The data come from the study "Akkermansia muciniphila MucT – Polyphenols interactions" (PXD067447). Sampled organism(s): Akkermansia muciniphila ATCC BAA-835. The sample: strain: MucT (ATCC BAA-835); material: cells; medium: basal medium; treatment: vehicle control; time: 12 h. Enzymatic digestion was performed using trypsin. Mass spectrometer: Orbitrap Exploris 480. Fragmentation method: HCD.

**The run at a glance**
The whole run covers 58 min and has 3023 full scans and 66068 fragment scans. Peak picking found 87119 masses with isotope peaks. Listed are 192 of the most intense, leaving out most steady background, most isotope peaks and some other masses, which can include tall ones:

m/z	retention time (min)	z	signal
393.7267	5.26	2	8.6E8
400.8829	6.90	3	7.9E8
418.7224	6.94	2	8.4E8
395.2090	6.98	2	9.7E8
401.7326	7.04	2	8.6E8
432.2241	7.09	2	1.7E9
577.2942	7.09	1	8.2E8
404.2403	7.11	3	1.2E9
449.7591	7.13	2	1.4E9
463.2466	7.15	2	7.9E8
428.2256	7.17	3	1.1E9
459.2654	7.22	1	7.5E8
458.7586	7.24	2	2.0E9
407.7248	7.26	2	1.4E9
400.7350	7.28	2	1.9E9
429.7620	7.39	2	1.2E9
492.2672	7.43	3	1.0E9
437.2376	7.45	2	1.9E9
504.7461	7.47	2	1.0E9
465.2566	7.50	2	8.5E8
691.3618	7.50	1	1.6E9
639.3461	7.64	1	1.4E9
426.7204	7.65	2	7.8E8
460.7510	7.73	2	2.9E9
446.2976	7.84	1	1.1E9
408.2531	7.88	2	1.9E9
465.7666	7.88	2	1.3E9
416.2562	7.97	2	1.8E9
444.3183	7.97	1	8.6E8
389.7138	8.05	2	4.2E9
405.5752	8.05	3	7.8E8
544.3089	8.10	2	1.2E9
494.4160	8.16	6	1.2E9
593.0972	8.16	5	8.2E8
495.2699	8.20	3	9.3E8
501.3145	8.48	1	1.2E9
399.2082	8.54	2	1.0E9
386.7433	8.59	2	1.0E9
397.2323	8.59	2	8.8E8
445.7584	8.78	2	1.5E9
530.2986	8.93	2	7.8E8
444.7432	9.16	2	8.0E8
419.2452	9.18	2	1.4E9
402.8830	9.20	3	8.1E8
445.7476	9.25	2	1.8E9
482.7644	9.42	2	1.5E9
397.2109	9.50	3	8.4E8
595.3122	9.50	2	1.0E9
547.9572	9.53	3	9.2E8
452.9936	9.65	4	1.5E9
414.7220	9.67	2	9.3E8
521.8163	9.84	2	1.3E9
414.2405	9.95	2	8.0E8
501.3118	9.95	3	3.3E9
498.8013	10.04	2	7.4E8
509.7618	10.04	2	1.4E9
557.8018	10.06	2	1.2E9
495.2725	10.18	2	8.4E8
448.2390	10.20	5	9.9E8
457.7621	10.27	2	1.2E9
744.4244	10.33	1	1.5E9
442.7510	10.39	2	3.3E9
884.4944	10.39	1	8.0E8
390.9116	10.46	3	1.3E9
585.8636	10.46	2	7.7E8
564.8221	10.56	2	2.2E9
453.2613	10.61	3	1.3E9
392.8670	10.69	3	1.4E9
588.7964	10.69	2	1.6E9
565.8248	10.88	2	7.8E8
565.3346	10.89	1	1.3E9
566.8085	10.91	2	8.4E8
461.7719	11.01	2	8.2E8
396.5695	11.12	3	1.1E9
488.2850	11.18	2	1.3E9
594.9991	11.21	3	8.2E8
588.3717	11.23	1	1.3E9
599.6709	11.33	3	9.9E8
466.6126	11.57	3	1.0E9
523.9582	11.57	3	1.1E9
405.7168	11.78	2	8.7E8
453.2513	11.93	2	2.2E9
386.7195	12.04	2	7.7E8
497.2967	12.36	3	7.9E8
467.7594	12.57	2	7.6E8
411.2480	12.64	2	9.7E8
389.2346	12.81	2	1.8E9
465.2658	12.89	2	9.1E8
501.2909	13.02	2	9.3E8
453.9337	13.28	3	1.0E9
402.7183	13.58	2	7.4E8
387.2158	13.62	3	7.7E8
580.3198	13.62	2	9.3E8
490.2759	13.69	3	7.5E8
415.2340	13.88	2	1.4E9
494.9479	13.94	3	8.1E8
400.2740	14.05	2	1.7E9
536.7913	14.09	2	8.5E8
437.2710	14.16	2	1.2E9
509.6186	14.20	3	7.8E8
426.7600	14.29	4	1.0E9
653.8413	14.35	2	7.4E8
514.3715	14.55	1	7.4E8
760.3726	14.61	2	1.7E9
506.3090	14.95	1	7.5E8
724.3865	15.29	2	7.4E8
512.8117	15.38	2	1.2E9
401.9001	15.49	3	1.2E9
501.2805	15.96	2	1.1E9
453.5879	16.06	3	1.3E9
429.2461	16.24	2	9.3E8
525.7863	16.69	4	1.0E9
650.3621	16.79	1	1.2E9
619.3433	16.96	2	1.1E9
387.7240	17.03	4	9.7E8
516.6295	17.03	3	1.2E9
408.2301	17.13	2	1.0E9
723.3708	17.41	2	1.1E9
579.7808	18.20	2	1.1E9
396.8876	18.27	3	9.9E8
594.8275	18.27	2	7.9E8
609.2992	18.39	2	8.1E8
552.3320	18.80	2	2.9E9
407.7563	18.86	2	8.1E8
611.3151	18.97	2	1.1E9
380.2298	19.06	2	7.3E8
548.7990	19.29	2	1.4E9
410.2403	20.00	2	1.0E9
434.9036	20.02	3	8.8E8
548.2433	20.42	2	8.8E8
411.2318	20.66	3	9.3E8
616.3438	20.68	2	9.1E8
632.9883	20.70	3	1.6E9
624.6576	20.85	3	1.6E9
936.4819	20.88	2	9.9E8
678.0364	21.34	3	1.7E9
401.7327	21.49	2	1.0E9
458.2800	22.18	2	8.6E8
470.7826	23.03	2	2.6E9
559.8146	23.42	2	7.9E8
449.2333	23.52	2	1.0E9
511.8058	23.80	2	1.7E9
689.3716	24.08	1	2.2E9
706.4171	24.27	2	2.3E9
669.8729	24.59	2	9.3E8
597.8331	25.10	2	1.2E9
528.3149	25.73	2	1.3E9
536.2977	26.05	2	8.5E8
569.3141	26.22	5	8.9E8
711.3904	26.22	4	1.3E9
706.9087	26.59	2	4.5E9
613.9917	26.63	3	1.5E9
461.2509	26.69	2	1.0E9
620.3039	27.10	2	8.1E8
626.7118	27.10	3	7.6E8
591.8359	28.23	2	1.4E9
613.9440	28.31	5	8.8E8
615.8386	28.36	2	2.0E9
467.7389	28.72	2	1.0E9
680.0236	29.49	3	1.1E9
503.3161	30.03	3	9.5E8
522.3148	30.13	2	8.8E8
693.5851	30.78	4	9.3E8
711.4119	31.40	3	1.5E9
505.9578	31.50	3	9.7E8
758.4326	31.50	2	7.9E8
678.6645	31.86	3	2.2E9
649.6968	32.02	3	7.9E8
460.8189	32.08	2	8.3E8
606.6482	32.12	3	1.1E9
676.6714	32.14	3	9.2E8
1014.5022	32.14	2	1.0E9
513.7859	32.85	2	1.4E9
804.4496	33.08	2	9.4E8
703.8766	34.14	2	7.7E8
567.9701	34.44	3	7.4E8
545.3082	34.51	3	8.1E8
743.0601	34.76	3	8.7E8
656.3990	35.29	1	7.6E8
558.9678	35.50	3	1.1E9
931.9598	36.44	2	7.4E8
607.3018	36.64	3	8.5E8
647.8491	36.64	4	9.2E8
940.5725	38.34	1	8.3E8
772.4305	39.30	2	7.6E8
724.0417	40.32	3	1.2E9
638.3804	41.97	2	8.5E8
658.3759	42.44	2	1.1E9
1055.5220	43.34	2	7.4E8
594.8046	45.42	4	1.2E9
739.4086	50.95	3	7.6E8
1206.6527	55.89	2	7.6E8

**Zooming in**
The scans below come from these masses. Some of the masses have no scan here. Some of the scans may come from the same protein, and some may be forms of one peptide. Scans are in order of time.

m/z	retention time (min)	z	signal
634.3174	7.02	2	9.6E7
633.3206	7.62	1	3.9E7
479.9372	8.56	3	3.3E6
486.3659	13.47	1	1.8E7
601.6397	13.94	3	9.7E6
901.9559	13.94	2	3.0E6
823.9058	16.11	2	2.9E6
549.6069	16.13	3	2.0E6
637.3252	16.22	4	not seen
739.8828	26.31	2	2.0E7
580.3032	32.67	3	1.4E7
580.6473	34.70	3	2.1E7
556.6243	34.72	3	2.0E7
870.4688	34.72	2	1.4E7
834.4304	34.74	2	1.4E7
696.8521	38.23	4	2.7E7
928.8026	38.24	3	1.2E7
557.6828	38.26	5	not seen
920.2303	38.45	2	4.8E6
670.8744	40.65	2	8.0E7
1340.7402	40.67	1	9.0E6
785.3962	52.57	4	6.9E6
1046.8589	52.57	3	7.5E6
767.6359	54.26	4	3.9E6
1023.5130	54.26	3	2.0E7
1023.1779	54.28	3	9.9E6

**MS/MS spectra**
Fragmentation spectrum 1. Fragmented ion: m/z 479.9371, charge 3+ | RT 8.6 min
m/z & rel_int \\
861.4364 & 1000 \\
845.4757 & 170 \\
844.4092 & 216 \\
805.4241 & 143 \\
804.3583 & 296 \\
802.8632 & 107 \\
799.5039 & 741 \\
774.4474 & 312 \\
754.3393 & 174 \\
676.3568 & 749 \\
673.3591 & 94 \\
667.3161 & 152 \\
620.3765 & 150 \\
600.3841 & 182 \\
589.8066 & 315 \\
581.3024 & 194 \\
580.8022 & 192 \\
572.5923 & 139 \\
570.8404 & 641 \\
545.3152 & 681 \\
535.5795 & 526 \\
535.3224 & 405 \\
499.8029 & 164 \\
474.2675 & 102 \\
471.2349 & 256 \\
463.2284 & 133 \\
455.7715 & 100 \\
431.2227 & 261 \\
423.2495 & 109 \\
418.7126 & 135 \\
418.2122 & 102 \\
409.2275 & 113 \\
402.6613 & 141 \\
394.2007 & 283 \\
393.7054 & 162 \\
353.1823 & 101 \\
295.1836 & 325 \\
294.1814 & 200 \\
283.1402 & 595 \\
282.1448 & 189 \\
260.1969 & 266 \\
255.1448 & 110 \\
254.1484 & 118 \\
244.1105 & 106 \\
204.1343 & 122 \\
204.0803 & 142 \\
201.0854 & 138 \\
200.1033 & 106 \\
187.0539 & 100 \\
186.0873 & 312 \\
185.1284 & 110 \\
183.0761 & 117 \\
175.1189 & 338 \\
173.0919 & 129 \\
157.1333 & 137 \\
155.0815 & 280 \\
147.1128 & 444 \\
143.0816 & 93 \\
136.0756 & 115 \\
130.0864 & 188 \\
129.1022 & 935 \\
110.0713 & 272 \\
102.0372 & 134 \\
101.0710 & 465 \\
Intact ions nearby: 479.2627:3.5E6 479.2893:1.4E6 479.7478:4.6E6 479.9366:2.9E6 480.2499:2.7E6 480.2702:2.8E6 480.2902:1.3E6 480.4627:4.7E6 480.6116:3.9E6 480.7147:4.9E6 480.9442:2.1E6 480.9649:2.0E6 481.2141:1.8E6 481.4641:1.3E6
What each peak is: 147.1128 -> y1 +K | 260.1969 -> y2 +L | 673.3591 -> b5 | 418.7126 -> b6++ +Y | 589.8066 -> b9++ +VKD | 129.1022 -> y1-H2O | 130.0864 -> y1-NH3 | 580.8022 -> b9-H2O++ | 110.0713 -> Imm-H | 136.0756 -> Imm-Y | 581.3024 -> b9-H2O++ iso1
Rank 1: HLREHYVKDLK (90%)

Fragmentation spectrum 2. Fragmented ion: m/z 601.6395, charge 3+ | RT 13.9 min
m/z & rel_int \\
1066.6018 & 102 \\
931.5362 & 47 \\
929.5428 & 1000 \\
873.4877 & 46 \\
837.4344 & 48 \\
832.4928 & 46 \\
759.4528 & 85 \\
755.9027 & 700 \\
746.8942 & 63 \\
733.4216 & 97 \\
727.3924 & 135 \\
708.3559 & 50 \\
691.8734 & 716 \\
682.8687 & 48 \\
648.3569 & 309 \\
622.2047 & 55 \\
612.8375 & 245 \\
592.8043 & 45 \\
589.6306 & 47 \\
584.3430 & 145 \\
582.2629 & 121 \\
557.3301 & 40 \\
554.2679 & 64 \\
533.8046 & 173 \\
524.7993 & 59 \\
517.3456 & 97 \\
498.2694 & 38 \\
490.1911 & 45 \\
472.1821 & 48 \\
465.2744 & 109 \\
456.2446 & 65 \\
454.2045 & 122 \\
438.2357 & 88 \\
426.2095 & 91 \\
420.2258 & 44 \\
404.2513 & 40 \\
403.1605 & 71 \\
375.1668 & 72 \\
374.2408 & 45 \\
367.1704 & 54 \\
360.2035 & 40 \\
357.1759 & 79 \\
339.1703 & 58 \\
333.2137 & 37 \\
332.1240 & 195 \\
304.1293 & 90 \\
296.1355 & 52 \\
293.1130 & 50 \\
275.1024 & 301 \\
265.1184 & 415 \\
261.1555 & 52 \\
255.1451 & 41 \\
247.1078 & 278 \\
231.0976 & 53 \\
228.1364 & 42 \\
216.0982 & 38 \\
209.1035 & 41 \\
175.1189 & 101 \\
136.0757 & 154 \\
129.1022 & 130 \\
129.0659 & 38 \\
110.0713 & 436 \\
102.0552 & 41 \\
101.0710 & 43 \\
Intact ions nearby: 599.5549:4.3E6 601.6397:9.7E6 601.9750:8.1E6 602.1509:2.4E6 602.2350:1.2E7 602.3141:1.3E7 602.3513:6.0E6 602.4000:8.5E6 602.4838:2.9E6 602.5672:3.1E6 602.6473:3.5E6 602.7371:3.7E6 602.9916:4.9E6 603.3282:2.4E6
What each peak is: 175.1189 -> y1 +R | 517.3456 -> y4 +TLK | 733.4216 -> y6 +TD | 832.4928 -> y7 +V | 929.5428 -> y8 +P | 465.2744 -> y8++ | 1066.6018 -> y9 +H | 533.8046 -> y9++ | 612.8375 -> y11++ +SA | 648.3569 -> y12++ +A | 691.8734 -> y13++ +S | 727.3924 -> y14++ +A | 755.9027 -> y15++ +G | 837.4344 -> y16++ +Y | 293.1130 -> b2 +EY | 524.7993 -> y9-H2O++ | 682.8687 -> y13-H2O++ | 746.8942 -> y15-H2O++ | 275.1024 -> b2-H2O | 332.1240 -> b3-H2O | 403.1605 -> b4-H2O | 490.1911 -> b5-H2O | 102.0552 -> a1 | 265.1184 -> a2 | 101.0710 -> int GA-CO | 129.0659 -> int GA | 209.1035 -> int AH | 216.0982 -> int GAS | 296.1355 -> int SAH | 367.1704 -> int ASAH | 110.0713 -> Imm-H | 136.0757 -> Imm-Y
Rank 1: EYGASASAHPVTDTLKR (99%)

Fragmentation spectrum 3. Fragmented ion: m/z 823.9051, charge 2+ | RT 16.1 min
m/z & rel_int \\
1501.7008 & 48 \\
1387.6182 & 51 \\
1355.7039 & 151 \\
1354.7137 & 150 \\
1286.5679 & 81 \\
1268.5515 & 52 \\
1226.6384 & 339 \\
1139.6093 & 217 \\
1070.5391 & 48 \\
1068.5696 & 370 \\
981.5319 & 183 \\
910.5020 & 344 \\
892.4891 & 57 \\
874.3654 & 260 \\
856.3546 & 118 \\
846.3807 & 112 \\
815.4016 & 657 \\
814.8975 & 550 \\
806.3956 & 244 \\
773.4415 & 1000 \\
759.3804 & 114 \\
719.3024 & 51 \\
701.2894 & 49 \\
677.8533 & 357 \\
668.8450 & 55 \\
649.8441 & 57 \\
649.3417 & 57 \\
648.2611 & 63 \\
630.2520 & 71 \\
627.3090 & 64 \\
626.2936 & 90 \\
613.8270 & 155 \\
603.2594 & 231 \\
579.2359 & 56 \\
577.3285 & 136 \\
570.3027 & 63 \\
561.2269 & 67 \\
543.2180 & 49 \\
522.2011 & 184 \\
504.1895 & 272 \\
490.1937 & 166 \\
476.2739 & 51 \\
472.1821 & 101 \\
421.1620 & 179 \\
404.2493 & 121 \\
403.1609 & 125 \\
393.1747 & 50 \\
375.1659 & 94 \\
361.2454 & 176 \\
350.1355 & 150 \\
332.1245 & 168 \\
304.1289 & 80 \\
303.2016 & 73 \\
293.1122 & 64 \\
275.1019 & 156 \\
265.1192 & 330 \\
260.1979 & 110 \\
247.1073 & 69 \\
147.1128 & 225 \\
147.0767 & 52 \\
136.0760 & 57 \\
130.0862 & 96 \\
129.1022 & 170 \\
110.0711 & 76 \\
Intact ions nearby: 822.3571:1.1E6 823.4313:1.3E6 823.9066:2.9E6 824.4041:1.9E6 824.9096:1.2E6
Relative to scan 2, this peptide measures about 156.10 Da lighter. Recurring here: scan 2's b2. Moved by the same mass, divided by the ion's charge: scan 2's y4 to 361.2454 (y3 here), y8 to 773.4415 (y7 here), y9 to 910.5020 (y8 here), y12++ to 570.3027 (y11++ here), y13++ to 613.8270 (y12++ here).
What each peak is: 147.1128 -> y1 +K | 260.1979 -> y2 +L | 361.2454 -> y3 +T | 476.2739 -> y4 +D | 773.4415 -> y7 +PVT | 910.5020 -> y8 +H | 981.5319 -> y9 +A | 1068.5696 -> y10 +S | 1139.6093 -> y11 +A | 570.3027 -> y11++ | 1226.6384 -> y12 +S | 613.8270 -> y12++ | 649.3417 -> y13++ +A | 1354.7137 -> y14 +G | 677.8533 -> y14++ | 759.3804 -> y15++ +Y | 293.1122 -> b2 +EY | 350.1355 -> b3 +G | 579.2359 -> b6 +ASA | 874.3654 -> b9 +SAH | 1286.5679 -> b13 | 1387.6182 -> b14 +T | 129.1022 -> y1-H2O | 130.0862 -> y1-NH3 | 892.4891 -> y8-H2O | 668.8450 -> y14-H2O++ | 275.1019 -> b2-H2O | 332.1245 -> b3-H2O | 403.1609 -> b4-H2O | 490.1937 -> b5-H2O | 561.2269 -> b6-H2O | 648.2611 -> b7-H2O | 719.3024 -> b8-H2O | 856.3546 -> b9-H2O | 1268.5515 -> b13-H2O | 265.1192 -> a2 | 846.3807 -> a9 | 814.8975 -> p-H2O++ | 815.4016 -> p-NH3++ | 110.0711 -> Imm-H | 136.0760 -> Imm-Y | 649.8441 -> y13++ iso1
Rank 1: EYGASASAHPVTDTLK (99%)

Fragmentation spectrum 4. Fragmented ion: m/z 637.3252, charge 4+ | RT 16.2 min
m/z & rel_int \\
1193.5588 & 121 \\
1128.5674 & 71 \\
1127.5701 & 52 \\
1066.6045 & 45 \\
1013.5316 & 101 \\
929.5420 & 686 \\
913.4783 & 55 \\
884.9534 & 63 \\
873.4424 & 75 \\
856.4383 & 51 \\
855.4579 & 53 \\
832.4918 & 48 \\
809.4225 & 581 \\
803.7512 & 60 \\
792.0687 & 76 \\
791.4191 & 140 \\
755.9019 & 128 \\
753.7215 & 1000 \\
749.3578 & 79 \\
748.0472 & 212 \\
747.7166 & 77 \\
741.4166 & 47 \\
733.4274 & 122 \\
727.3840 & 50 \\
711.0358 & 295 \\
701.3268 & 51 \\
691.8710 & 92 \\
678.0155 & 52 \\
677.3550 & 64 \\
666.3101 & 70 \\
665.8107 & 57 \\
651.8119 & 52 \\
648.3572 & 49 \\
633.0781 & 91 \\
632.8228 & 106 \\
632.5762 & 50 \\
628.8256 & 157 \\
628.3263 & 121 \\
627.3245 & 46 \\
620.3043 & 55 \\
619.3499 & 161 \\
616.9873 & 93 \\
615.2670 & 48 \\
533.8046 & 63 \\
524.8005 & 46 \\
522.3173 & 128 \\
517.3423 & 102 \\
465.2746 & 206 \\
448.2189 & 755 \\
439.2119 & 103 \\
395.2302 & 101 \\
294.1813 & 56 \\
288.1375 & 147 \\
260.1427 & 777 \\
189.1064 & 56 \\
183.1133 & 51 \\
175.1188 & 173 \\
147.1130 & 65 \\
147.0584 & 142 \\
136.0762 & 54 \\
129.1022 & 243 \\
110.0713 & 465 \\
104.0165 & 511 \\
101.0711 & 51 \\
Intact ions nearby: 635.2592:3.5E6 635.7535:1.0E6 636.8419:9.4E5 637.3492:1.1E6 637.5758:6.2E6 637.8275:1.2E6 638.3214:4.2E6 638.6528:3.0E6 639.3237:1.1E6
Compared with scan 2, this peptide measures about 743.38 Da heavier. Shared peaks include scan 2's y7, y8, y8++, y9, y9++, y12++, y13++ and y15++.
What each peak is: 175.1188 -> y1 +R | 517.3423 -> y4 +TLK | 733.4274 -> y6 +TD | 832.4918 -> y7 +V | 929.5420 -> y8 +P | 465.2746 -> y8++ | 1066.6045 -> y9 +H | 533.8046 -> y9++ | 648.3572 -> y12++ +ASA | 691.8710 -> y13++ +S | 755.9019 -> y15++ +GA | 677.3550 -> y19+++ | 711.0358 -> y20+++ +T | 753.7215 -> y21+++ +Q | 791.4191 -> y22+++ +I | 288.1375 -> b2 +C[Propionamide]I | 524.8005 -> y9-H2O++ | 147.0584 -> a1 | 260.1427 -> a2 | 632.8228 -> p-H2O++++ | 101.0711 -> Imm-Q | 110.0713 -> Imm-H | 136.0762 -> Imm-Y | 633.0781 -> p-H2O++++ iso1
Rank 1: C[Propionamide]IQTAREYGASASAHPVTDTLKR (85%) / none of these (15%)

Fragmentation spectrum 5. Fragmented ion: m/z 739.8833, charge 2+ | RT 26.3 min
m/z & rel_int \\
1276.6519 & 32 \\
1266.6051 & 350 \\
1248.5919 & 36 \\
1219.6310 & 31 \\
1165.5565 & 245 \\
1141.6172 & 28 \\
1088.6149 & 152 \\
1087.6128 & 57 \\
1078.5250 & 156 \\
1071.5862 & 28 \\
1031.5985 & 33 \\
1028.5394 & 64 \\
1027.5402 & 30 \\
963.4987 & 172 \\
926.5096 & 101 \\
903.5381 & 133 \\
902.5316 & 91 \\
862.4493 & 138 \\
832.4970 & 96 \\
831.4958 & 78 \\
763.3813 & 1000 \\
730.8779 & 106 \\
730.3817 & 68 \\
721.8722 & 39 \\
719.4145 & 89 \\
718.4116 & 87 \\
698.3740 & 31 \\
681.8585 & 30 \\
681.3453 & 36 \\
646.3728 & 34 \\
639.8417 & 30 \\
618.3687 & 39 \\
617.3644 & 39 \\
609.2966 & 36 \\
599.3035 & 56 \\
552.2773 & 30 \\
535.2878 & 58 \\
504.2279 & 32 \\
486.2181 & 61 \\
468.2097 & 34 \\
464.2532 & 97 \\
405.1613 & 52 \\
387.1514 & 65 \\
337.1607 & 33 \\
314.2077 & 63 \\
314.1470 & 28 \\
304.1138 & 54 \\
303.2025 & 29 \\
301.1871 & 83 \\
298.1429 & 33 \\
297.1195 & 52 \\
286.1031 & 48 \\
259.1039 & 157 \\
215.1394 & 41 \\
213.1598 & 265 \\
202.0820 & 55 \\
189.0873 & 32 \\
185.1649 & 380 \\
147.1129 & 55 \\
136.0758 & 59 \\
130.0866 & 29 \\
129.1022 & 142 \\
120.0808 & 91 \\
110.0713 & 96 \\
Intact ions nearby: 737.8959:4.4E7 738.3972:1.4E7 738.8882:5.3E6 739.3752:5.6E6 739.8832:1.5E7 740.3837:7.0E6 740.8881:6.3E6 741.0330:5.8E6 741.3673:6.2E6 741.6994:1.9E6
What each peak is: 147.1129 -> y1 +K | 301.1871 -> y3 +GP | 464.2532 -> y4 +Y | 535.2878 -> y5 +A | 763.3813 -> y7 +PM | 862.4493 -> y8 +V | 963.4987 -> y9 +T | 1078.5250 -> y10 +D | 1165.5565 -> y11 +S | 1266.6051 -> y12 +T | 213.1598 -> b2 +VL | 314.2077 -> b3 +T | 129.1022 -> y1-H2O | 130.0866 -> y1-NH3 | 1248.5919 -> y12-H2O | 681.3453 -> y13-H2O++ | 599.3035 -> b6-H2O | 698.3740 -> b7-H2O | 185.1649 -> a2 | 730.8779 -> p-H2O++ | 189.0873 -> int TS | 215.1394 -> int LT | 286.1031 -> int TSD-H2O | 304.1138 -> int TSD | 405.1613 -> int TSDT | 136.0758 -> Imm-Y
Rank 1: VLTSDTVPMAYGPK (99%)

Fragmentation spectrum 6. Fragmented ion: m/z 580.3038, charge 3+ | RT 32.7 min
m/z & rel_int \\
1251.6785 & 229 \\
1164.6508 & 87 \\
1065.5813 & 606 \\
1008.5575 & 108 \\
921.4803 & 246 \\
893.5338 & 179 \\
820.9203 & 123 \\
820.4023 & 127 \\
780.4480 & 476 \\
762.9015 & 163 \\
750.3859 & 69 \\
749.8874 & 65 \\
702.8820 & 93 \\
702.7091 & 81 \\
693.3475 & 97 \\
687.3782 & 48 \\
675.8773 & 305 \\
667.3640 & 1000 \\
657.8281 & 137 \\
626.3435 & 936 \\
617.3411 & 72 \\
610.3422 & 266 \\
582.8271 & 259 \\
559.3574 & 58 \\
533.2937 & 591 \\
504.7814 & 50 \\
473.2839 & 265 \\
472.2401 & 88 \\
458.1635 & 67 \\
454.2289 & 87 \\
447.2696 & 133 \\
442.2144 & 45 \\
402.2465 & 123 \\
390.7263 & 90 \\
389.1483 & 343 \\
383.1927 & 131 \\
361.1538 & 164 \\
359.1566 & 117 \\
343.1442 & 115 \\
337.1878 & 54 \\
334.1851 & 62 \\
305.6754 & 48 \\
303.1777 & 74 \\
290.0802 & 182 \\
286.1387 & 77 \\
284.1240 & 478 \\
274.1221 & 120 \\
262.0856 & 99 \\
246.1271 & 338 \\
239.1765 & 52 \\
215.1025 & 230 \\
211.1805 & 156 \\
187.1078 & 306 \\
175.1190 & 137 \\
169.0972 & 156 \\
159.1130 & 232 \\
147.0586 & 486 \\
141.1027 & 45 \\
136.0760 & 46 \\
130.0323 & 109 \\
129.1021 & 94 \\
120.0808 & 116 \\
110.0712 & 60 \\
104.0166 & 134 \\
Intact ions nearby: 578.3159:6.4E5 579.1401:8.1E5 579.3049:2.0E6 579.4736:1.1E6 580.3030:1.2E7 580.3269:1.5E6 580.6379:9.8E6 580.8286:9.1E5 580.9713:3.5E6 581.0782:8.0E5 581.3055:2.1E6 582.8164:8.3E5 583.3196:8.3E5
What each peak is: 175.1190 -> y1 +R | 303.1777 -> y2 +Q | 402.2465 -> y3 +V | 473.2839 -> y4 +A | 610.3422 -> y5 +H | 305.6754 -> y5++ | 667.3640 -> y6 +G | 334.1851 -> y6++ | 780.4480 -> y7 +L | 390.7263 -> y7++ | 893.5338 -> y8 +L | 447.2696 -> y8++ | 1008.5575 -> y9 +D | 504.7814 -> y9++ | 1065.5813 -> y10 +G | 533.2937 -> y10++ | 1164.6508 -> y11 +V | 582.8271 -> y11++ | 1251.6785 -> y12 +S | 626.3435 -> y12++ | 675.8773 -> y13++ +V | 762.9015 -> y14++ +C[Propionamide] | 215.1025 -> b2 +VD | 389.1483 -> b3 +C[Propionamide] | 617.3411 -> y12-H2O++ | 187.1078 -> a2 | 361.1538 -> a3 | 246.1271 -> int C[Propionamide]V-CO | 262.0856 -> int DC[Propionamide]-CO | 274.1221 -> int C[Propionamide]V | 286.1387 -> int GDL | 290.0802 -> int DC[Propionamide] | 359.1566 -> int SVGD | 110.0712 -> Imm-H
Rank 1: VDC[Propionamide]VSVGDLLGHAVQR (90%)

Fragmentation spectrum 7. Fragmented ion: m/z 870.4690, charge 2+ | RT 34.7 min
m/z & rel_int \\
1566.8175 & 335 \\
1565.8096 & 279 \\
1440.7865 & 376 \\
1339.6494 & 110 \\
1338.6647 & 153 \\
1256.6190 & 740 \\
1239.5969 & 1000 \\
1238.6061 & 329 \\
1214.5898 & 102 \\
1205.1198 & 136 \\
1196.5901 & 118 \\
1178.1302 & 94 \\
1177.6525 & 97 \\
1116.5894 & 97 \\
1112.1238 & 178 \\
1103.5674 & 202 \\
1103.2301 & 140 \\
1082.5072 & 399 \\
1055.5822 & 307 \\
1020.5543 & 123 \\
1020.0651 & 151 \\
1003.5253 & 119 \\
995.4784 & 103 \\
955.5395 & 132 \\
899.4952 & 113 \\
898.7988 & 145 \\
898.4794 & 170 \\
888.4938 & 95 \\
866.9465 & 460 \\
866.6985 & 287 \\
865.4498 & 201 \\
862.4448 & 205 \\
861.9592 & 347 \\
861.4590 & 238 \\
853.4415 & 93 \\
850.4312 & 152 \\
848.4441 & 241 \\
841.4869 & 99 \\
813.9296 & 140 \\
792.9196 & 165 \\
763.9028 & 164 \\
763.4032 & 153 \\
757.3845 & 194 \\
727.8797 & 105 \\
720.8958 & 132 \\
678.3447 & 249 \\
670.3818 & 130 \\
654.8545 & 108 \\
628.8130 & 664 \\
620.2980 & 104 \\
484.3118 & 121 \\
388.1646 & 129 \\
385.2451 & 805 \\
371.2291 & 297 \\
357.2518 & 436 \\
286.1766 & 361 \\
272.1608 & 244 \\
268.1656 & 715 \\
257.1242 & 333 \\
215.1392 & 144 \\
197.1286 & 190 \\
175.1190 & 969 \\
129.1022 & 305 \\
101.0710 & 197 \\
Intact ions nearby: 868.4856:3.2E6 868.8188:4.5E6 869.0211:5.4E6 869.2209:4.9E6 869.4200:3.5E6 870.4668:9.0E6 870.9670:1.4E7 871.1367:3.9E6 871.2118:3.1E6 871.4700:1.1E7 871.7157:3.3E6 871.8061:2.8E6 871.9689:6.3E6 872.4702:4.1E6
What each peak is: 175.1190 -> y1 +R | 1256.6190 -> y10 | 628.8130 -> y10++ | 678.3447 -> y11++ +V | 727.8797 -> y12++ +V | 763.4032 -> y13++ +A | 813.9296 -> y14++ +T | 215.1392 -> b2 +IT | 286.1766 -> b3 +A | 385.2451 -> b4 +V | 484.3118 -> b5 +V | 1565.8096 -> b14 | 995.4784 -> y8-NH3 | 1238.6061 -> y10-H2O | 1239.5969 -> y10-NH3 | 620.2980 -> y10-NH3++ | 1338.6647 -> y11-NH3 | 197.1286 -> b2-H2O | 268.1656 -> b3-H2O | 357.2518 -> a4 | 861.4590 -> p-H2O++ | 861.9592 -> p-NH3++ | 272.1608 -> int TAV | 371.2291 -> int TAVV | 101.0710 -> Imm-Q | 763.9028 -> y13++ iso1 | 1566.8175 -> b14 iso1
Rank 1: ITAVVPFFGYARQDR (90%)
Another precursor seems to contribute: AGQMLAEIDKLPVQLDVQRAEASK, charge 3, m/z 870.81; its peaks: 257.1242 -> b3 | 388.1646 -> b4 | 888.4938 -> y8 | 1440.7865 -> y13

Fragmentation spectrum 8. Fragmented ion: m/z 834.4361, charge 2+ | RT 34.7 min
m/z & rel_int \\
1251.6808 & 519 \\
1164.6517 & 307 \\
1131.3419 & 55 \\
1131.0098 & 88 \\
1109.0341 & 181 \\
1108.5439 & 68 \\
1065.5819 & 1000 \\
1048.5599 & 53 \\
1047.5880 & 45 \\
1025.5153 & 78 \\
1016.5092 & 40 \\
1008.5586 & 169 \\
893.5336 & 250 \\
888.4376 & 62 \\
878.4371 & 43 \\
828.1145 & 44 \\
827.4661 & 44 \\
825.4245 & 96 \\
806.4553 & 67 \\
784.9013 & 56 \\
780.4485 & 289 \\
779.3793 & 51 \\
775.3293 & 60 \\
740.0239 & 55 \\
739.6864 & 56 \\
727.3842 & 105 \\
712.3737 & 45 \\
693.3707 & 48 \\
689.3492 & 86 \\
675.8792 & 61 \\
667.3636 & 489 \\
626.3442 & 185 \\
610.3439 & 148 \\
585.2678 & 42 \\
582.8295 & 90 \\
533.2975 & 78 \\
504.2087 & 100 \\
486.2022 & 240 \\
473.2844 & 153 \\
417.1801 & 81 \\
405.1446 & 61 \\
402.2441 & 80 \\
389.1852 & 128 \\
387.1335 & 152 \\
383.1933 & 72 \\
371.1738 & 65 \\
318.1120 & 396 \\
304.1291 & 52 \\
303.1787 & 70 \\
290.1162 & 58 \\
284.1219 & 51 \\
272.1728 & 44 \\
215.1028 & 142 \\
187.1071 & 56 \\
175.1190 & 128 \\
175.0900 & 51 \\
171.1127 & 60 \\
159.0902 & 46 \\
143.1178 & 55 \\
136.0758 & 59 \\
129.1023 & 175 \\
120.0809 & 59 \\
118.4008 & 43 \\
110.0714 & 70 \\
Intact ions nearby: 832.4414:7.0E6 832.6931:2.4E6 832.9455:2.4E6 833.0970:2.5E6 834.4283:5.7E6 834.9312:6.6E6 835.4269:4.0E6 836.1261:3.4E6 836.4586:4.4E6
Compared with scan 6, this peptide measures about 71.03 Da lighter. Shared peaks include scan 6's y9, y10, y10++, y11, y11++, y12, y12++ and y13++. Moved by the same mass, divided by the ion's charge: scan 6's b3 to 318.1120, y14++ to 727.3842.
What each peak is: 175.1190 -> y1 +R | 303.1787 -> y2 +Q | 402.2441 -> y3 +V | 473.2844 -> y4 +A | 610.3439 -> y5 +H | 667.3636 -> y6 +G | 780.4485 -> y7 +L | 893.5336 -> y8 +L | 1008.5586 -> y9 +D | 1065.5819 -> y10 +G | 533.2975 -> y10++ | 1164.6517 -> y11 +V | 582.8295 -> y11++ | 1251.6808 -> y12 +S | 626.3442 -> y12++ | 675.8792 -> y13++ +V | 727.3842 -> y14++ +C | 784.9013 -> y15++ +D | 215.1028 -> b2 +VD | 318.1120 -> b3 +C | 417.1801 -> b4 +V | 504.2087 -> b5 +S | 775.3293 -> b8 +VGD | 1048.5599 -> y10-NH3 | 486.2022 -> b5-H2O | 585.2678 -> b6-H2O | 187.1071 -> a2 | 290.1162 -> a3 | 389.1852 -> a4 | 825.4245 -> p-H2O++ | 143.1178 -> int LG-CO | 171.1127 -> int LG | 405.1446 -> int DCVS | 110.0714 -> Imm-H
Rank 1: VDCVSVGDLLGHAVQR (99%)

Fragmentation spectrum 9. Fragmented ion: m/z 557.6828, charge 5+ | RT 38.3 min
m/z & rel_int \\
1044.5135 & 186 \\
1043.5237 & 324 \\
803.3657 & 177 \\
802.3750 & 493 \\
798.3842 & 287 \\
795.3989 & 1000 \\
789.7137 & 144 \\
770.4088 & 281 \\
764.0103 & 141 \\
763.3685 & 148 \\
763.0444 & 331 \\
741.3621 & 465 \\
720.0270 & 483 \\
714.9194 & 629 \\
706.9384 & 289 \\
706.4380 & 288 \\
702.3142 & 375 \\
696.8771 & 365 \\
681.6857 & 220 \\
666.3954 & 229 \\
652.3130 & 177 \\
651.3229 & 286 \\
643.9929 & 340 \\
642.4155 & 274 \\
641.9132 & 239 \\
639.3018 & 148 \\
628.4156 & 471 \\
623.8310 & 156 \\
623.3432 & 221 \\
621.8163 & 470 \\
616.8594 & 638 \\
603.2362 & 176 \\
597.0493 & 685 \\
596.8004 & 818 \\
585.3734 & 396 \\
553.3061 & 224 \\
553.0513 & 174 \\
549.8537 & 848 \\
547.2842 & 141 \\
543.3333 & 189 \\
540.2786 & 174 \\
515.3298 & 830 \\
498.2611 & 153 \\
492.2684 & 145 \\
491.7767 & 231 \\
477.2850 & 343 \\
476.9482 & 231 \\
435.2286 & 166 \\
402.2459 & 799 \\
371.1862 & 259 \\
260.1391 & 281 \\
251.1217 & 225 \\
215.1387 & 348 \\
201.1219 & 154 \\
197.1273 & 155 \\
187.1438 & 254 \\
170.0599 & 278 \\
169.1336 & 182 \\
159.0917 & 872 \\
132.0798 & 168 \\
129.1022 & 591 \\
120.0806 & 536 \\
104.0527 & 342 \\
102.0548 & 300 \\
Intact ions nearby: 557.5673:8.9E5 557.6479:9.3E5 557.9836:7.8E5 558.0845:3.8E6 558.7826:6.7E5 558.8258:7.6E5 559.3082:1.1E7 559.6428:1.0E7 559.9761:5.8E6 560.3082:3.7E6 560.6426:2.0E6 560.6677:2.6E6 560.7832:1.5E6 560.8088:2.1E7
What each peak is: 741.3621 -> y6 | 371.1862 -> y6++ | 435.2286 -> y7++ +K | 491.7767 -> y8++ +L | 621.8163 -> y10++ +ME | 643.9929 -> y16+++ | 681.6857 -> y17+++ +I | 720.0270 -> y18+++ +D | 763.0444 -> y19+++ +E | 795.3989 -> y20+++ +P | 215.1387 -> b2 +IT | 547.2842 -> y9-H2O++ | 197.1273 -> b2-H2O | 763.3685 -> b13-NH3++ | 187.1438 -> a2 | 102.0548 -> Imm-E | 104.0527 -> Imm-M | 159.0917 -> Imm-W
Rank 1: ITWPEDISRAEMLMELKHLRNDS (90%)
Another precursor seems to contribute: IKDCGGIDLQILGIGR, charge 3, m/z 557.65; its peaks: 402.2459 -> y4 | 515.3298 -> y5 | 628.4156 -> y6 | 802.3750 -> b8 | 1043.5237 -> b10

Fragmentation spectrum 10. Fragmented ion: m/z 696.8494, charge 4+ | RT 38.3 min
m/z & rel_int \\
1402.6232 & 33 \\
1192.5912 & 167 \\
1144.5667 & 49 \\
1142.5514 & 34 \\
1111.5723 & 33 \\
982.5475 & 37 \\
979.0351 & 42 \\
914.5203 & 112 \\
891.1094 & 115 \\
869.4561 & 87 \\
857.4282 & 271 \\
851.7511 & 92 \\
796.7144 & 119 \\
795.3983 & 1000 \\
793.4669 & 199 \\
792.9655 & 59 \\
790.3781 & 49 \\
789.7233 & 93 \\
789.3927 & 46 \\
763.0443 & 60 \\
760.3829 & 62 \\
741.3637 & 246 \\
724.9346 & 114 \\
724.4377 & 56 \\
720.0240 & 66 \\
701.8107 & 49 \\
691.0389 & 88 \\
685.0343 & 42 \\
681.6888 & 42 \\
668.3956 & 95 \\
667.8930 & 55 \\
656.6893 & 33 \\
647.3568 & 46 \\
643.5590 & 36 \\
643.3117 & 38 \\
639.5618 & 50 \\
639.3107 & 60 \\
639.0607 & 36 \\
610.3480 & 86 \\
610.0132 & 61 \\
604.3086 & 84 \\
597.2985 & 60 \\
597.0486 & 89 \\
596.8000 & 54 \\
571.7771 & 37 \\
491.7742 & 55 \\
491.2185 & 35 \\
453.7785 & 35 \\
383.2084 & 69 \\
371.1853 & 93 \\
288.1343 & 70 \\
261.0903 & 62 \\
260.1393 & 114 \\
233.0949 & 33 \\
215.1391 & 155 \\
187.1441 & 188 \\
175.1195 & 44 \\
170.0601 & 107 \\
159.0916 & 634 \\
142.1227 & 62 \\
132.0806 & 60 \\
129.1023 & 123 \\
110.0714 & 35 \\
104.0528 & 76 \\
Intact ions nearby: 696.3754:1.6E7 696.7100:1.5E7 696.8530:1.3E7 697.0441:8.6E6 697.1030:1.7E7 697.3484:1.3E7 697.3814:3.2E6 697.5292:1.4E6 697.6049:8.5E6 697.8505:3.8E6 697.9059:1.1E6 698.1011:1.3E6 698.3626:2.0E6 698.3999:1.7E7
Same neutral mass as scan 9, in a different charge state and at about the same time. The peaks in common include scan 9's b2, y6, y6++, y8++, y17+++, y18+++, y19+++ and y20+++.
What each peak is: 491.2185 -> y4 | 604.3086 -> y5 +L | 741.3637 -> y6 +H | 371.1853 -> y6++ | 869.4561 -> y7 +K | 982.5475 -> y8 +L | 491.7742 -> y8++ | 1111.5723 -> y9 +E | 681.6888 -> y17+++ | 720.0240 -> y18+++ +D | 763.0443 -> y19+++ +E | 1192.5912 -> y20++ +P | 795.3983 -> y20+++ | 596.8000 -> y20++++ | 857.4282 -> y21+++ +W | 891.1094 -> y22+++ +T | 215.1391 -> b2 +IT | 383.2084 -> b3-H2O | 187.1441 -> a2 | 233.0949 -> int EM-CO | 260.1393 -> int TW-CO | 261.0903 -> int EM | 288.1343 -> int TW | 104.0528 -> Imm-M | 110.0714 -> Imm-H | 159.0916 -> Imm-W | 597.0486 -> y20++++ iso1 | 597.2985 -> y20++++ iso2
Rank 1: ITWPEDISRAEMLMELKHLRNDS (99%)

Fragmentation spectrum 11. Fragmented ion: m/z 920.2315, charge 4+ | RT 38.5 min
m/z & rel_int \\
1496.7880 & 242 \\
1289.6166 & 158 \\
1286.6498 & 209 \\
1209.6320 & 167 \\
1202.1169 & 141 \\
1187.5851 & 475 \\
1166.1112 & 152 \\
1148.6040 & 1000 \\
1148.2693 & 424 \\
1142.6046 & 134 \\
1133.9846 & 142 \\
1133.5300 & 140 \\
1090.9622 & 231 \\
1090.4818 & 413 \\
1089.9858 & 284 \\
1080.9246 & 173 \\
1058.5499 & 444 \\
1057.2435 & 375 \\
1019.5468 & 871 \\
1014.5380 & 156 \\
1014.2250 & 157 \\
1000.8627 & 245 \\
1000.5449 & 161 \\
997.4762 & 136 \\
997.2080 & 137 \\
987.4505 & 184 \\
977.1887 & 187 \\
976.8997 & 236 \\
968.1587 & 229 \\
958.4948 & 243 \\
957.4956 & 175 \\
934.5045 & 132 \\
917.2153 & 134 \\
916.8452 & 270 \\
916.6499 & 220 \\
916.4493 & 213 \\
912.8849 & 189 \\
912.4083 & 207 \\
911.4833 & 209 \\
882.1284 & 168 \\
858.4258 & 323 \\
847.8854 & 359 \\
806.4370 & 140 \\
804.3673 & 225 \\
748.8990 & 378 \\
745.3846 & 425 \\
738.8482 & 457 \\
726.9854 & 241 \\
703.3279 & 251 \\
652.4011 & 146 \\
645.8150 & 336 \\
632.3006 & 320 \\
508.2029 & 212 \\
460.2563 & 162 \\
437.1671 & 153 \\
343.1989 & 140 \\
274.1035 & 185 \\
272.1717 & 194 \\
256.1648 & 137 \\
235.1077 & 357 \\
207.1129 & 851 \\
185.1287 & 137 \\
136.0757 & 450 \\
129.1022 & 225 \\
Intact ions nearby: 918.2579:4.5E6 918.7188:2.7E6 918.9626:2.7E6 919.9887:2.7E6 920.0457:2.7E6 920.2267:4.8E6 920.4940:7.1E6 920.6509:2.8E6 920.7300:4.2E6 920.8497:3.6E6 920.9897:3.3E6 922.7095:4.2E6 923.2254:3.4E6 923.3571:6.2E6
What each peak is: 460.2563 -> y4 | 632.3006 -> y6 +GD | 745.3846 -> y7 +I | 958.4948 -> y9 +NV | 1289.6166 -> y12 +EAM | 1202.1169 -> y22++ | 1000.5449 -> y28+++ | 1019.5468 -> y29+++ +G | 1057.2435 -> y30+++ +L | 1080.9246 -> y31+++ +A | 1148.2693 -> y33+++ +SD | 235.1077 -> b2 +AY | 437.1671 -> b4 +SD | 508.2029 -> b5 +A | 207.1129 -> a2 | 274.1035 -> int SDA | 136.0757 -> Imm-Y | 1148.6040 -> y33+++ iso1
Rank 1: AYSDALGAELAIVAKHRVNATHVEAMNVIGDVEGR with an M+1 precursor (90%)

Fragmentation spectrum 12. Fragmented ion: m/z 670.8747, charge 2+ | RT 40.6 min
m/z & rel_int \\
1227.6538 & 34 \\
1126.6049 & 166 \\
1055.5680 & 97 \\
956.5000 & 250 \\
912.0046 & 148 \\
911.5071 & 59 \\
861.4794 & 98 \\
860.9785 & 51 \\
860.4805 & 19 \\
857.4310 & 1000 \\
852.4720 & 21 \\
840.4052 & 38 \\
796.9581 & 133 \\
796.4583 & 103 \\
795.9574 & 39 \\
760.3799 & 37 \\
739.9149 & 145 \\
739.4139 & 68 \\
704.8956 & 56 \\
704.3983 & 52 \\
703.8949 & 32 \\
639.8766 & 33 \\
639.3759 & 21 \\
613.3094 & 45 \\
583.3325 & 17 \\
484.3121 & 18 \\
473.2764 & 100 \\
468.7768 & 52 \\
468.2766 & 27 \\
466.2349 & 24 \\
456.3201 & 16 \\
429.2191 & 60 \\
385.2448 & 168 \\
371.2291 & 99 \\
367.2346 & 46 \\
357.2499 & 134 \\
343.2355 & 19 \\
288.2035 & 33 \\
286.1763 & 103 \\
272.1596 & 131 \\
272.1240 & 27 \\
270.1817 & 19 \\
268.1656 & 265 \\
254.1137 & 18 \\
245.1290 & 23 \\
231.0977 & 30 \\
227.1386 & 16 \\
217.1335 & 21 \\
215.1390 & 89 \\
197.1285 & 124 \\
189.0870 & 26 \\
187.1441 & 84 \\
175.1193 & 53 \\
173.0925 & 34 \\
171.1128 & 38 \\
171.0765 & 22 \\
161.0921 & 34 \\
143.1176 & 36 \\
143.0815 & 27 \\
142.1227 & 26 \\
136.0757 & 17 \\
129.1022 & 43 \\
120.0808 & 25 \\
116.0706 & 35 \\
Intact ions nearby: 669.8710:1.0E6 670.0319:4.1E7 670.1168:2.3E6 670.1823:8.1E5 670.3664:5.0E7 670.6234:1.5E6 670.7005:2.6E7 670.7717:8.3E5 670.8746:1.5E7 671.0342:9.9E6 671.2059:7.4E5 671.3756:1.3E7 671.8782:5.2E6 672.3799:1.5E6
Compared with scan 7, this peptide measures about 399.19 Da lighter. The peaks in common include that scan's b2, b3, b4, b5 and y1. Moved by the same mass, divided by the ion's charge: that scan's y10 to 857.4310 (y7 here), y10++ to 429.2191 (y7++ here).
What each peak is: 175.1193 -> y1 +R | 613.3094 -> y5 | 760.3799 -> y6 +F | 857.4310 -> y7 +P | 429.2191 -> y7++ | 956.5000 -> y8 +V | 1055.5680 -> y9 +V | 1126.6049 -> y10 +A | 1227.6538 -> y11 +T | 215.1390 -> b2 +IT | 286.1763 -> b3 +A | 385.2448 -> b4 +V | 484.3121 -> b5 +V | 840.4052 -> y7-NH3 | 197.1285 -> b2-H2O | 268.1656 -> b3-H2O | 367.2346 -> b4-H2O | 187.1441 -> a2 | 357.2499 -> a4 | 456.3201 -> a5 | 143.1176 -> int AV-CO | 171.1128 -> int AV | 173.0925 -> int TA | 217.1335 -> int PF-CO | 245.1290 -> int PF | 270.1817 -> int AVV | 272.1596 -> int TAV | 371.2291 -> int TAVV | 120.0808 -> Imm-F | 136.0757 -> Imm-Y
Rank 1: ITAVVPFFGYAR (99%)

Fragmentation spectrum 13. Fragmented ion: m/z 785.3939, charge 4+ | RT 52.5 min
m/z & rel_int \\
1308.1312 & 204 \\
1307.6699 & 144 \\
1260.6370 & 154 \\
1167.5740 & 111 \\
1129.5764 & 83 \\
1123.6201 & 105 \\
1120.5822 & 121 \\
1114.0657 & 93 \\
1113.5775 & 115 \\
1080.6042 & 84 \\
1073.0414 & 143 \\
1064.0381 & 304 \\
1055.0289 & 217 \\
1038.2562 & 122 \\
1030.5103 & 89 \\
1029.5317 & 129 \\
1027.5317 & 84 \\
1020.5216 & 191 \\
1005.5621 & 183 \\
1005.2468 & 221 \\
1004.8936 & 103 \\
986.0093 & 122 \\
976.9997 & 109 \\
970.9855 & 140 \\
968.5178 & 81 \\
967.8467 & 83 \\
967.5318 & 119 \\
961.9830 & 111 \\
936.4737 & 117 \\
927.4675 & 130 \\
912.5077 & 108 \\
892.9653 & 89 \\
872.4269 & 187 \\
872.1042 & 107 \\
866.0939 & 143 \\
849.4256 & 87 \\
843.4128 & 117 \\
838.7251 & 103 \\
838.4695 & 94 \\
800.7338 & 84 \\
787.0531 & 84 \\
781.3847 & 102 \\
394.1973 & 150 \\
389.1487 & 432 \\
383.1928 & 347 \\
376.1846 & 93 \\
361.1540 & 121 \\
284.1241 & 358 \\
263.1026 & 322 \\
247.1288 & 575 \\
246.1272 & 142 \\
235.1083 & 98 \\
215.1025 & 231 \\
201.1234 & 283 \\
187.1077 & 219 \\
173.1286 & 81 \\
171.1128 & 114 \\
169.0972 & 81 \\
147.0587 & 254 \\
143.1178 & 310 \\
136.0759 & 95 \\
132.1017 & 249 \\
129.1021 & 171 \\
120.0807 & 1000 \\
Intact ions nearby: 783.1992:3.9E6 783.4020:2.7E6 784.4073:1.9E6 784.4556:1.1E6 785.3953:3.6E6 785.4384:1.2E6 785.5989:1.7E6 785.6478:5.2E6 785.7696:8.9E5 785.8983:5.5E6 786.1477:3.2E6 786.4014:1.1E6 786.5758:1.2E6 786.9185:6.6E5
What each peak is: 132.1017 -> y1 +I | 247.1288 -> y2 +D | 394.1973 -> y3 +F | 215.1025 -> b2 +VD | 389.1487 -> b3 +C[Propionamide] | 986.0093 -> b18++ | 787.0531 -> b22+++ | 376.1846 -> y3-H2O | 843.4128 -> y15-NH3++ | 1308.1312 -> b25-NH3++ | 187.1077 -> a2 | 361.1540 -> a3 | 120.0807 -> Imm-F
Rank 1: VDC[Propionamide]VSVGDLLGHAVQRIHDGESVSSLFDI (40%) / none of these (60%)

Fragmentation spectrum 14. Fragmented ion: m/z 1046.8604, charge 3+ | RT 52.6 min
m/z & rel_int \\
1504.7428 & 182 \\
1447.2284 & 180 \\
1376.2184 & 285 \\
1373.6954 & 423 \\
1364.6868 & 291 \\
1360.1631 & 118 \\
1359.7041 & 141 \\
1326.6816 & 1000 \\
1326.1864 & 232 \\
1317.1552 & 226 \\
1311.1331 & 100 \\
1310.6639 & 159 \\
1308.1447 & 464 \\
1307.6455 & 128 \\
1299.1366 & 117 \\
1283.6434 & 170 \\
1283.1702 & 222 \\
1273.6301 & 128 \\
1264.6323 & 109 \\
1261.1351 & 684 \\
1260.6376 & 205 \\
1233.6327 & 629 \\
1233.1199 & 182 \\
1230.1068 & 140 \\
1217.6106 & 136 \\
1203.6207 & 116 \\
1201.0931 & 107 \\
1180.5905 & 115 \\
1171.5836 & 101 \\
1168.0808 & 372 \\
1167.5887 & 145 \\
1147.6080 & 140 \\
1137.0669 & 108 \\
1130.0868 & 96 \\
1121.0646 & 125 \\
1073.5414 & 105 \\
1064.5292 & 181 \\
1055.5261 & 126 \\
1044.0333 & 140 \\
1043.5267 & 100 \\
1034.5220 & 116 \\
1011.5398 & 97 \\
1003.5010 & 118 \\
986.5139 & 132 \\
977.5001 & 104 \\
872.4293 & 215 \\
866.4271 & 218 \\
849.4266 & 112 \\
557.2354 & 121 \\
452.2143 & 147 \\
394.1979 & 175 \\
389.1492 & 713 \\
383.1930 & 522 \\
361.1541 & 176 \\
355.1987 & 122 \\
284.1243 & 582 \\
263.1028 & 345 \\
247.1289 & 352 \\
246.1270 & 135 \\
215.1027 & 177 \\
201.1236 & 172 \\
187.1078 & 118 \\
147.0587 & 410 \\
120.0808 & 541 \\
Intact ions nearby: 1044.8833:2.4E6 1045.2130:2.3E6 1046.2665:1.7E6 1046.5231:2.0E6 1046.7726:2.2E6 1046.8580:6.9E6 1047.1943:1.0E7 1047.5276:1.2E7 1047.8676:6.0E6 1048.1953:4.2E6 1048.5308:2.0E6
What each peak is: 247.1289 -> y2 +DI | 394.1979 -> y3 +F | 1233.1199 -> y23++ | 1326.1864 -> y25++ +SV | 215.1027 -> b2 +VD | 389.1492 -> b3 +C[Propionamide] | 1043.5267 -> b19++ | 557.2354 -> b5-H2O | 977.5001 -> b18-NH3++ | 1034.5220 -> b19-H2O++ | 1307.6455 -> b25-H2O++ | 187.1078 -> a2 | 361.1541 -> a3 | 120.0808 -> Imm-F | 1044.0333 -> b19++ iso1
Rank 1: VDC[Propionamide]VSVGDLLGHAVQRIHDGESVSSLFDI (40%) / none of these (60%)

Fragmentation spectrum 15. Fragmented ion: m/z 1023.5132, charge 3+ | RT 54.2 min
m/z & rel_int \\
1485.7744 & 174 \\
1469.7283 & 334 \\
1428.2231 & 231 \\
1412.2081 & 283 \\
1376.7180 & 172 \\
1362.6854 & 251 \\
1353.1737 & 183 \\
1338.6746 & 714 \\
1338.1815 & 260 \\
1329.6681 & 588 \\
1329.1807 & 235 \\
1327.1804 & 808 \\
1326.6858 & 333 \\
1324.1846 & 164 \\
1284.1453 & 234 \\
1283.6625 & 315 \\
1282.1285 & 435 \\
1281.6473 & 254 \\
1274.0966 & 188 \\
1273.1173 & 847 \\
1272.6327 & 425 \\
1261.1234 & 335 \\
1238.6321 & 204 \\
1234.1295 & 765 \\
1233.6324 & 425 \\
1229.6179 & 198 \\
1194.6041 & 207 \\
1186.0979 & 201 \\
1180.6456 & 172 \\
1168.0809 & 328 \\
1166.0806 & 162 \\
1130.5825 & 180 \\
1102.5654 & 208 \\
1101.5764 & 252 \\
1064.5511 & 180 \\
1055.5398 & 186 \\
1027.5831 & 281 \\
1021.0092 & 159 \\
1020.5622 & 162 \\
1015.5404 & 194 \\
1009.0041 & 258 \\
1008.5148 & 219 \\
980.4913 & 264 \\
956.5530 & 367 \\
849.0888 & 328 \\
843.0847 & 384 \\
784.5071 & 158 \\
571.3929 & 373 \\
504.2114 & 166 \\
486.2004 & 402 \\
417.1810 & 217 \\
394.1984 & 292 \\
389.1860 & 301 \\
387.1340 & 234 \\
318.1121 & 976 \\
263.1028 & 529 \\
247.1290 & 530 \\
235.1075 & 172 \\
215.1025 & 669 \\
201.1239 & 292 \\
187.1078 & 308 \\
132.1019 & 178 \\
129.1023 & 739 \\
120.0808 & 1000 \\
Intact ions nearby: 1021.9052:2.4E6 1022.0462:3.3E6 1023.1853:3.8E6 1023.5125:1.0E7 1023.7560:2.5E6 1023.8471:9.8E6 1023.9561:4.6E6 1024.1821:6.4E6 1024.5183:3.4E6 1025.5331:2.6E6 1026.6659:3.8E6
Compared with scan 8, this peptide measures about 1400.66 Da heavier. Recurring here: that scan's b2, b3, b4 and b5. Moved by the same mass, divided by the ion's charge: scan 8's y10++ to 1233.6324 (y23++ here), y12++ to 1326.6858 (y25++ here).
What each peak is: 132.1019 -> y1 +I | 247.1290 -> y2 +D | 394.1984 -> y3 +F | 1233.6324 -> y23++ | 1326.6858 -> y25++ +SV | 215.1025 -> b2 +VD | 318.1121 -> b3 +C | 417.1810 -> b4 +V | 504.2114 -> b5 +S | 1008.5148 -> b19++ | 1194.6041 -> b23++ | 1338.1815 -> b26++ +SSL | 486.2004 -> b5-H2O | 1272.6327 -> b25-H2O++ | 1273.1173 -> b25-NH3++ | 1329.6681 -> b26-NH3++ | 187.1078 -> a2 | 389.1860 -> a4 | 120.0808 -> Imm-F | 1234.1295 -> y23++ iso1 | 1327.1804 -> y25++ iso1 | 1338.6746 -> b26++ iso1
Rank 1: VDCVSVGDLLGHAVQ[Deamidated]RIHDGESVSSLFDI (50%) / VDCVSVGDLLGHAVQRIHDGESVSSLFDI with an M+1 precursor (20%) / VDCVSVGDLLGHAVQR[Deamidated]IHDGESVSSLFDI (5%) / none of these (25%)

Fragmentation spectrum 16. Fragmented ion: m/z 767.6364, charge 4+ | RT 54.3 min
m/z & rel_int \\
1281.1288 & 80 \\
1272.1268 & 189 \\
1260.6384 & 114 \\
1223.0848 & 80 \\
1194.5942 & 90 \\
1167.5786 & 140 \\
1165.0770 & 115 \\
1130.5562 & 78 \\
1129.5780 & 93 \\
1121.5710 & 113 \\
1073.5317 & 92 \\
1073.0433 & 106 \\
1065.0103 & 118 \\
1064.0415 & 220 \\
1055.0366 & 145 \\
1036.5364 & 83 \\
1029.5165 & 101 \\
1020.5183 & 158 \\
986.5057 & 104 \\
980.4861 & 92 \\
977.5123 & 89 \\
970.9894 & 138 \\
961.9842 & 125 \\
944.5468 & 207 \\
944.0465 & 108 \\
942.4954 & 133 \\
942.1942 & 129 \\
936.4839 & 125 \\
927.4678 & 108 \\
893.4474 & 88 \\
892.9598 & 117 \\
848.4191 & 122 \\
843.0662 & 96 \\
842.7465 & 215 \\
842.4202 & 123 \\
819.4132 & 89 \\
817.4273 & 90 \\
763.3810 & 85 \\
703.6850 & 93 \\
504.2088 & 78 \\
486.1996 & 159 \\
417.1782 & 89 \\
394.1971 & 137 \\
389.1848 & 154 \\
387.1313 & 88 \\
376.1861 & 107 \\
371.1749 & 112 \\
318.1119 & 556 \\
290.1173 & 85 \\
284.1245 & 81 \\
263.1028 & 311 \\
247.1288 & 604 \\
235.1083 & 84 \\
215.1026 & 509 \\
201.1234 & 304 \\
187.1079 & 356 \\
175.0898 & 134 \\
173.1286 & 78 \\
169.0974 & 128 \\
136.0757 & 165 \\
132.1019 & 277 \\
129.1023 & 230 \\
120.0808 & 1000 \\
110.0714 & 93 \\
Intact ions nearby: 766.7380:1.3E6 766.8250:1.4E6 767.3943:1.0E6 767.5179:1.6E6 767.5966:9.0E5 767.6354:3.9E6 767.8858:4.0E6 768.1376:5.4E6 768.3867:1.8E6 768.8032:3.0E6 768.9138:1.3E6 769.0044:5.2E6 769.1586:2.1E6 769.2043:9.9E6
Against scan 8, this peptide measures about 1399.66 Da heavier. Recurring here: scan 8's b2, b3, b4 and b5.
What each peak is: 132.1019 -> y1 +I | 247.1288 -> y2 +D | 394.1971 -> y3 +F | 215.1026 -> b2 +VD | 318.1119 -> b3 +C | 417.1782 -> b4 +V | 504.2088 -> b5 +S | 763.3810 -> b22+++ | 1281.1288 -> b25++ +VSS | 376.1861 -> y3-H2O | 486.1996 -> b5-H2O | 1272.1268 -> b25-H2O++ | 187.1079 -> a2 | 290.1173 -> a3 | 389.1848 -> a4 | 173.1286 -> int SL-CO | 201.1234 -> int SL | 235.1083 -> int FD-CO | 263.1028 -> int FD | 110.0714 -> Imm-H | 120.0808 -> Imm-F
Rank 1: VDCVSVGDLLGHAVQRIHDGESVSSLFDI (90%)

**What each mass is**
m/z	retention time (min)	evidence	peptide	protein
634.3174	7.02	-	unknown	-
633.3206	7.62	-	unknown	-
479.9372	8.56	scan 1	HLREHYVKDLK	prs
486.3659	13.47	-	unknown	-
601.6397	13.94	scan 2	EYGASASAHPVTDTLKR	2-C-methyl-D-erythritol 4-phosphate cytidylyltransferase (B2ULC4)
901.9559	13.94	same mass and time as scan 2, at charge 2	EYGASASAHPVTDTLKR	2-C-methyl-D-erythritol 4-phosphate cytidylyltransferase (B2ULC4)
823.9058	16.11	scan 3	EYGASASAHPVTDTLK	2-C-methyl-D-erythritol 4-phosphate cytidylyltransferase (B2ULC4)
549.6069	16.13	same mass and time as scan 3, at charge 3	EYGASASAHPVTDTLK	2-C-methyl-D-erythritol 4-phosphate cytidylyltransferase (B2ULC4)
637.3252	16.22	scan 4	C[Propionamide]IQTAREYGASASAHPVTDTLKR	2-C-methyl-D-erythritol 4-phosphate cytidylyltransferase (B2ULC4)
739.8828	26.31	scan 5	VLTSDTVPMAYGPK	prs
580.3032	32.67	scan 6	VDC[Propionamide]VSVGDLLGHAVQR	prs
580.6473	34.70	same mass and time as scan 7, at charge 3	ITAVVPFFGYARQDR	prs
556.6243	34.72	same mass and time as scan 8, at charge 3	VDCVSVGDLLGHAVQR	prs
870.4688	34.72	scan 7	ITAVVPFFGYARQDR	prs
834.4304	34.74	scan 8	VDCVSVGDLLGHAVQR	prs
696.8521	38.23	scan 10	ITWPEDISRAEMLMELKHLRNDS	2-C-methyl-D-erythritol 4-phosphate cytidylyltransferase (B2ULC4)
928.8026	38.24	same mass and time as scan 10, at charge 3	ITWPEDISRAEMLMELKHLRNDS	2-C-methyl-D-erythritol 4-phosphate cytidylyltransferase (B2ULC4)
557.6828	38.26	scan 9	ITWPEDISRAEMLMELKHLRNDS	2-C-methyl-D-erythritol 4-phosphate cytidylyltransferase (B2ULC4)
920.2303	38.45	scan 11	AYSDALGAELAIVAKHRVNATHVEAMNVIGDVEGR with an M+1 precursor	prs
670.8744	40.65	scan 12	ITAVVPFFGYAR	prs
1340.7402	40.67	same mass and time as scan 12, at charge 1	ITAVVPFFGYAR	prs
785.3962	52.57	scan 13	VDC[Propionamide]VSVGDLLGHAVQRIHDGESVSSLFDI (only a guess)	prs, if the peptide is right
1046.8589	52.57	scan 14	VDC[Propionamide]VSVGDLLGHAVQRIHDGESVSSLFDI (only a guess)	prs, if the peptide is right
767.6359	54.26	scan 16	VDCVSVGDLLGHAVQRIHDGESVSSLFDI	prs
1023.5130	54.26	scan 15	VDCVSVGDLLGHAVQ[Deamidated]RIHDGESVSSLFDI (uncertain)	prs, if the peptide is right
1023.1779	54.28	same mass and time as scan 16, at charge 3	VDCVSVGDLLGHAVQRIHDGESVSSLFDI	prs

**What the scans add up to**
- Scans 1, 5, 6, 7, 8, 11, 12 and 16: 7 peptides of Ribose-phosphate pyrophosphokinase (prs, B2UL20). These scans cover residues 82-96, 151-161, 178-212 and 267-309 of its 309 residues. Scans 13, 14 and 15 may belong here too.
- Scans 2, 3, 4, 9 and 10: 4 peptides of 2-C-methyl-D-erythritol 4-phosphate cytidylyltransferase (Amuc_0068, B2ULC4). These scans cover residues 116-138 and 209-231 of its 231 residues.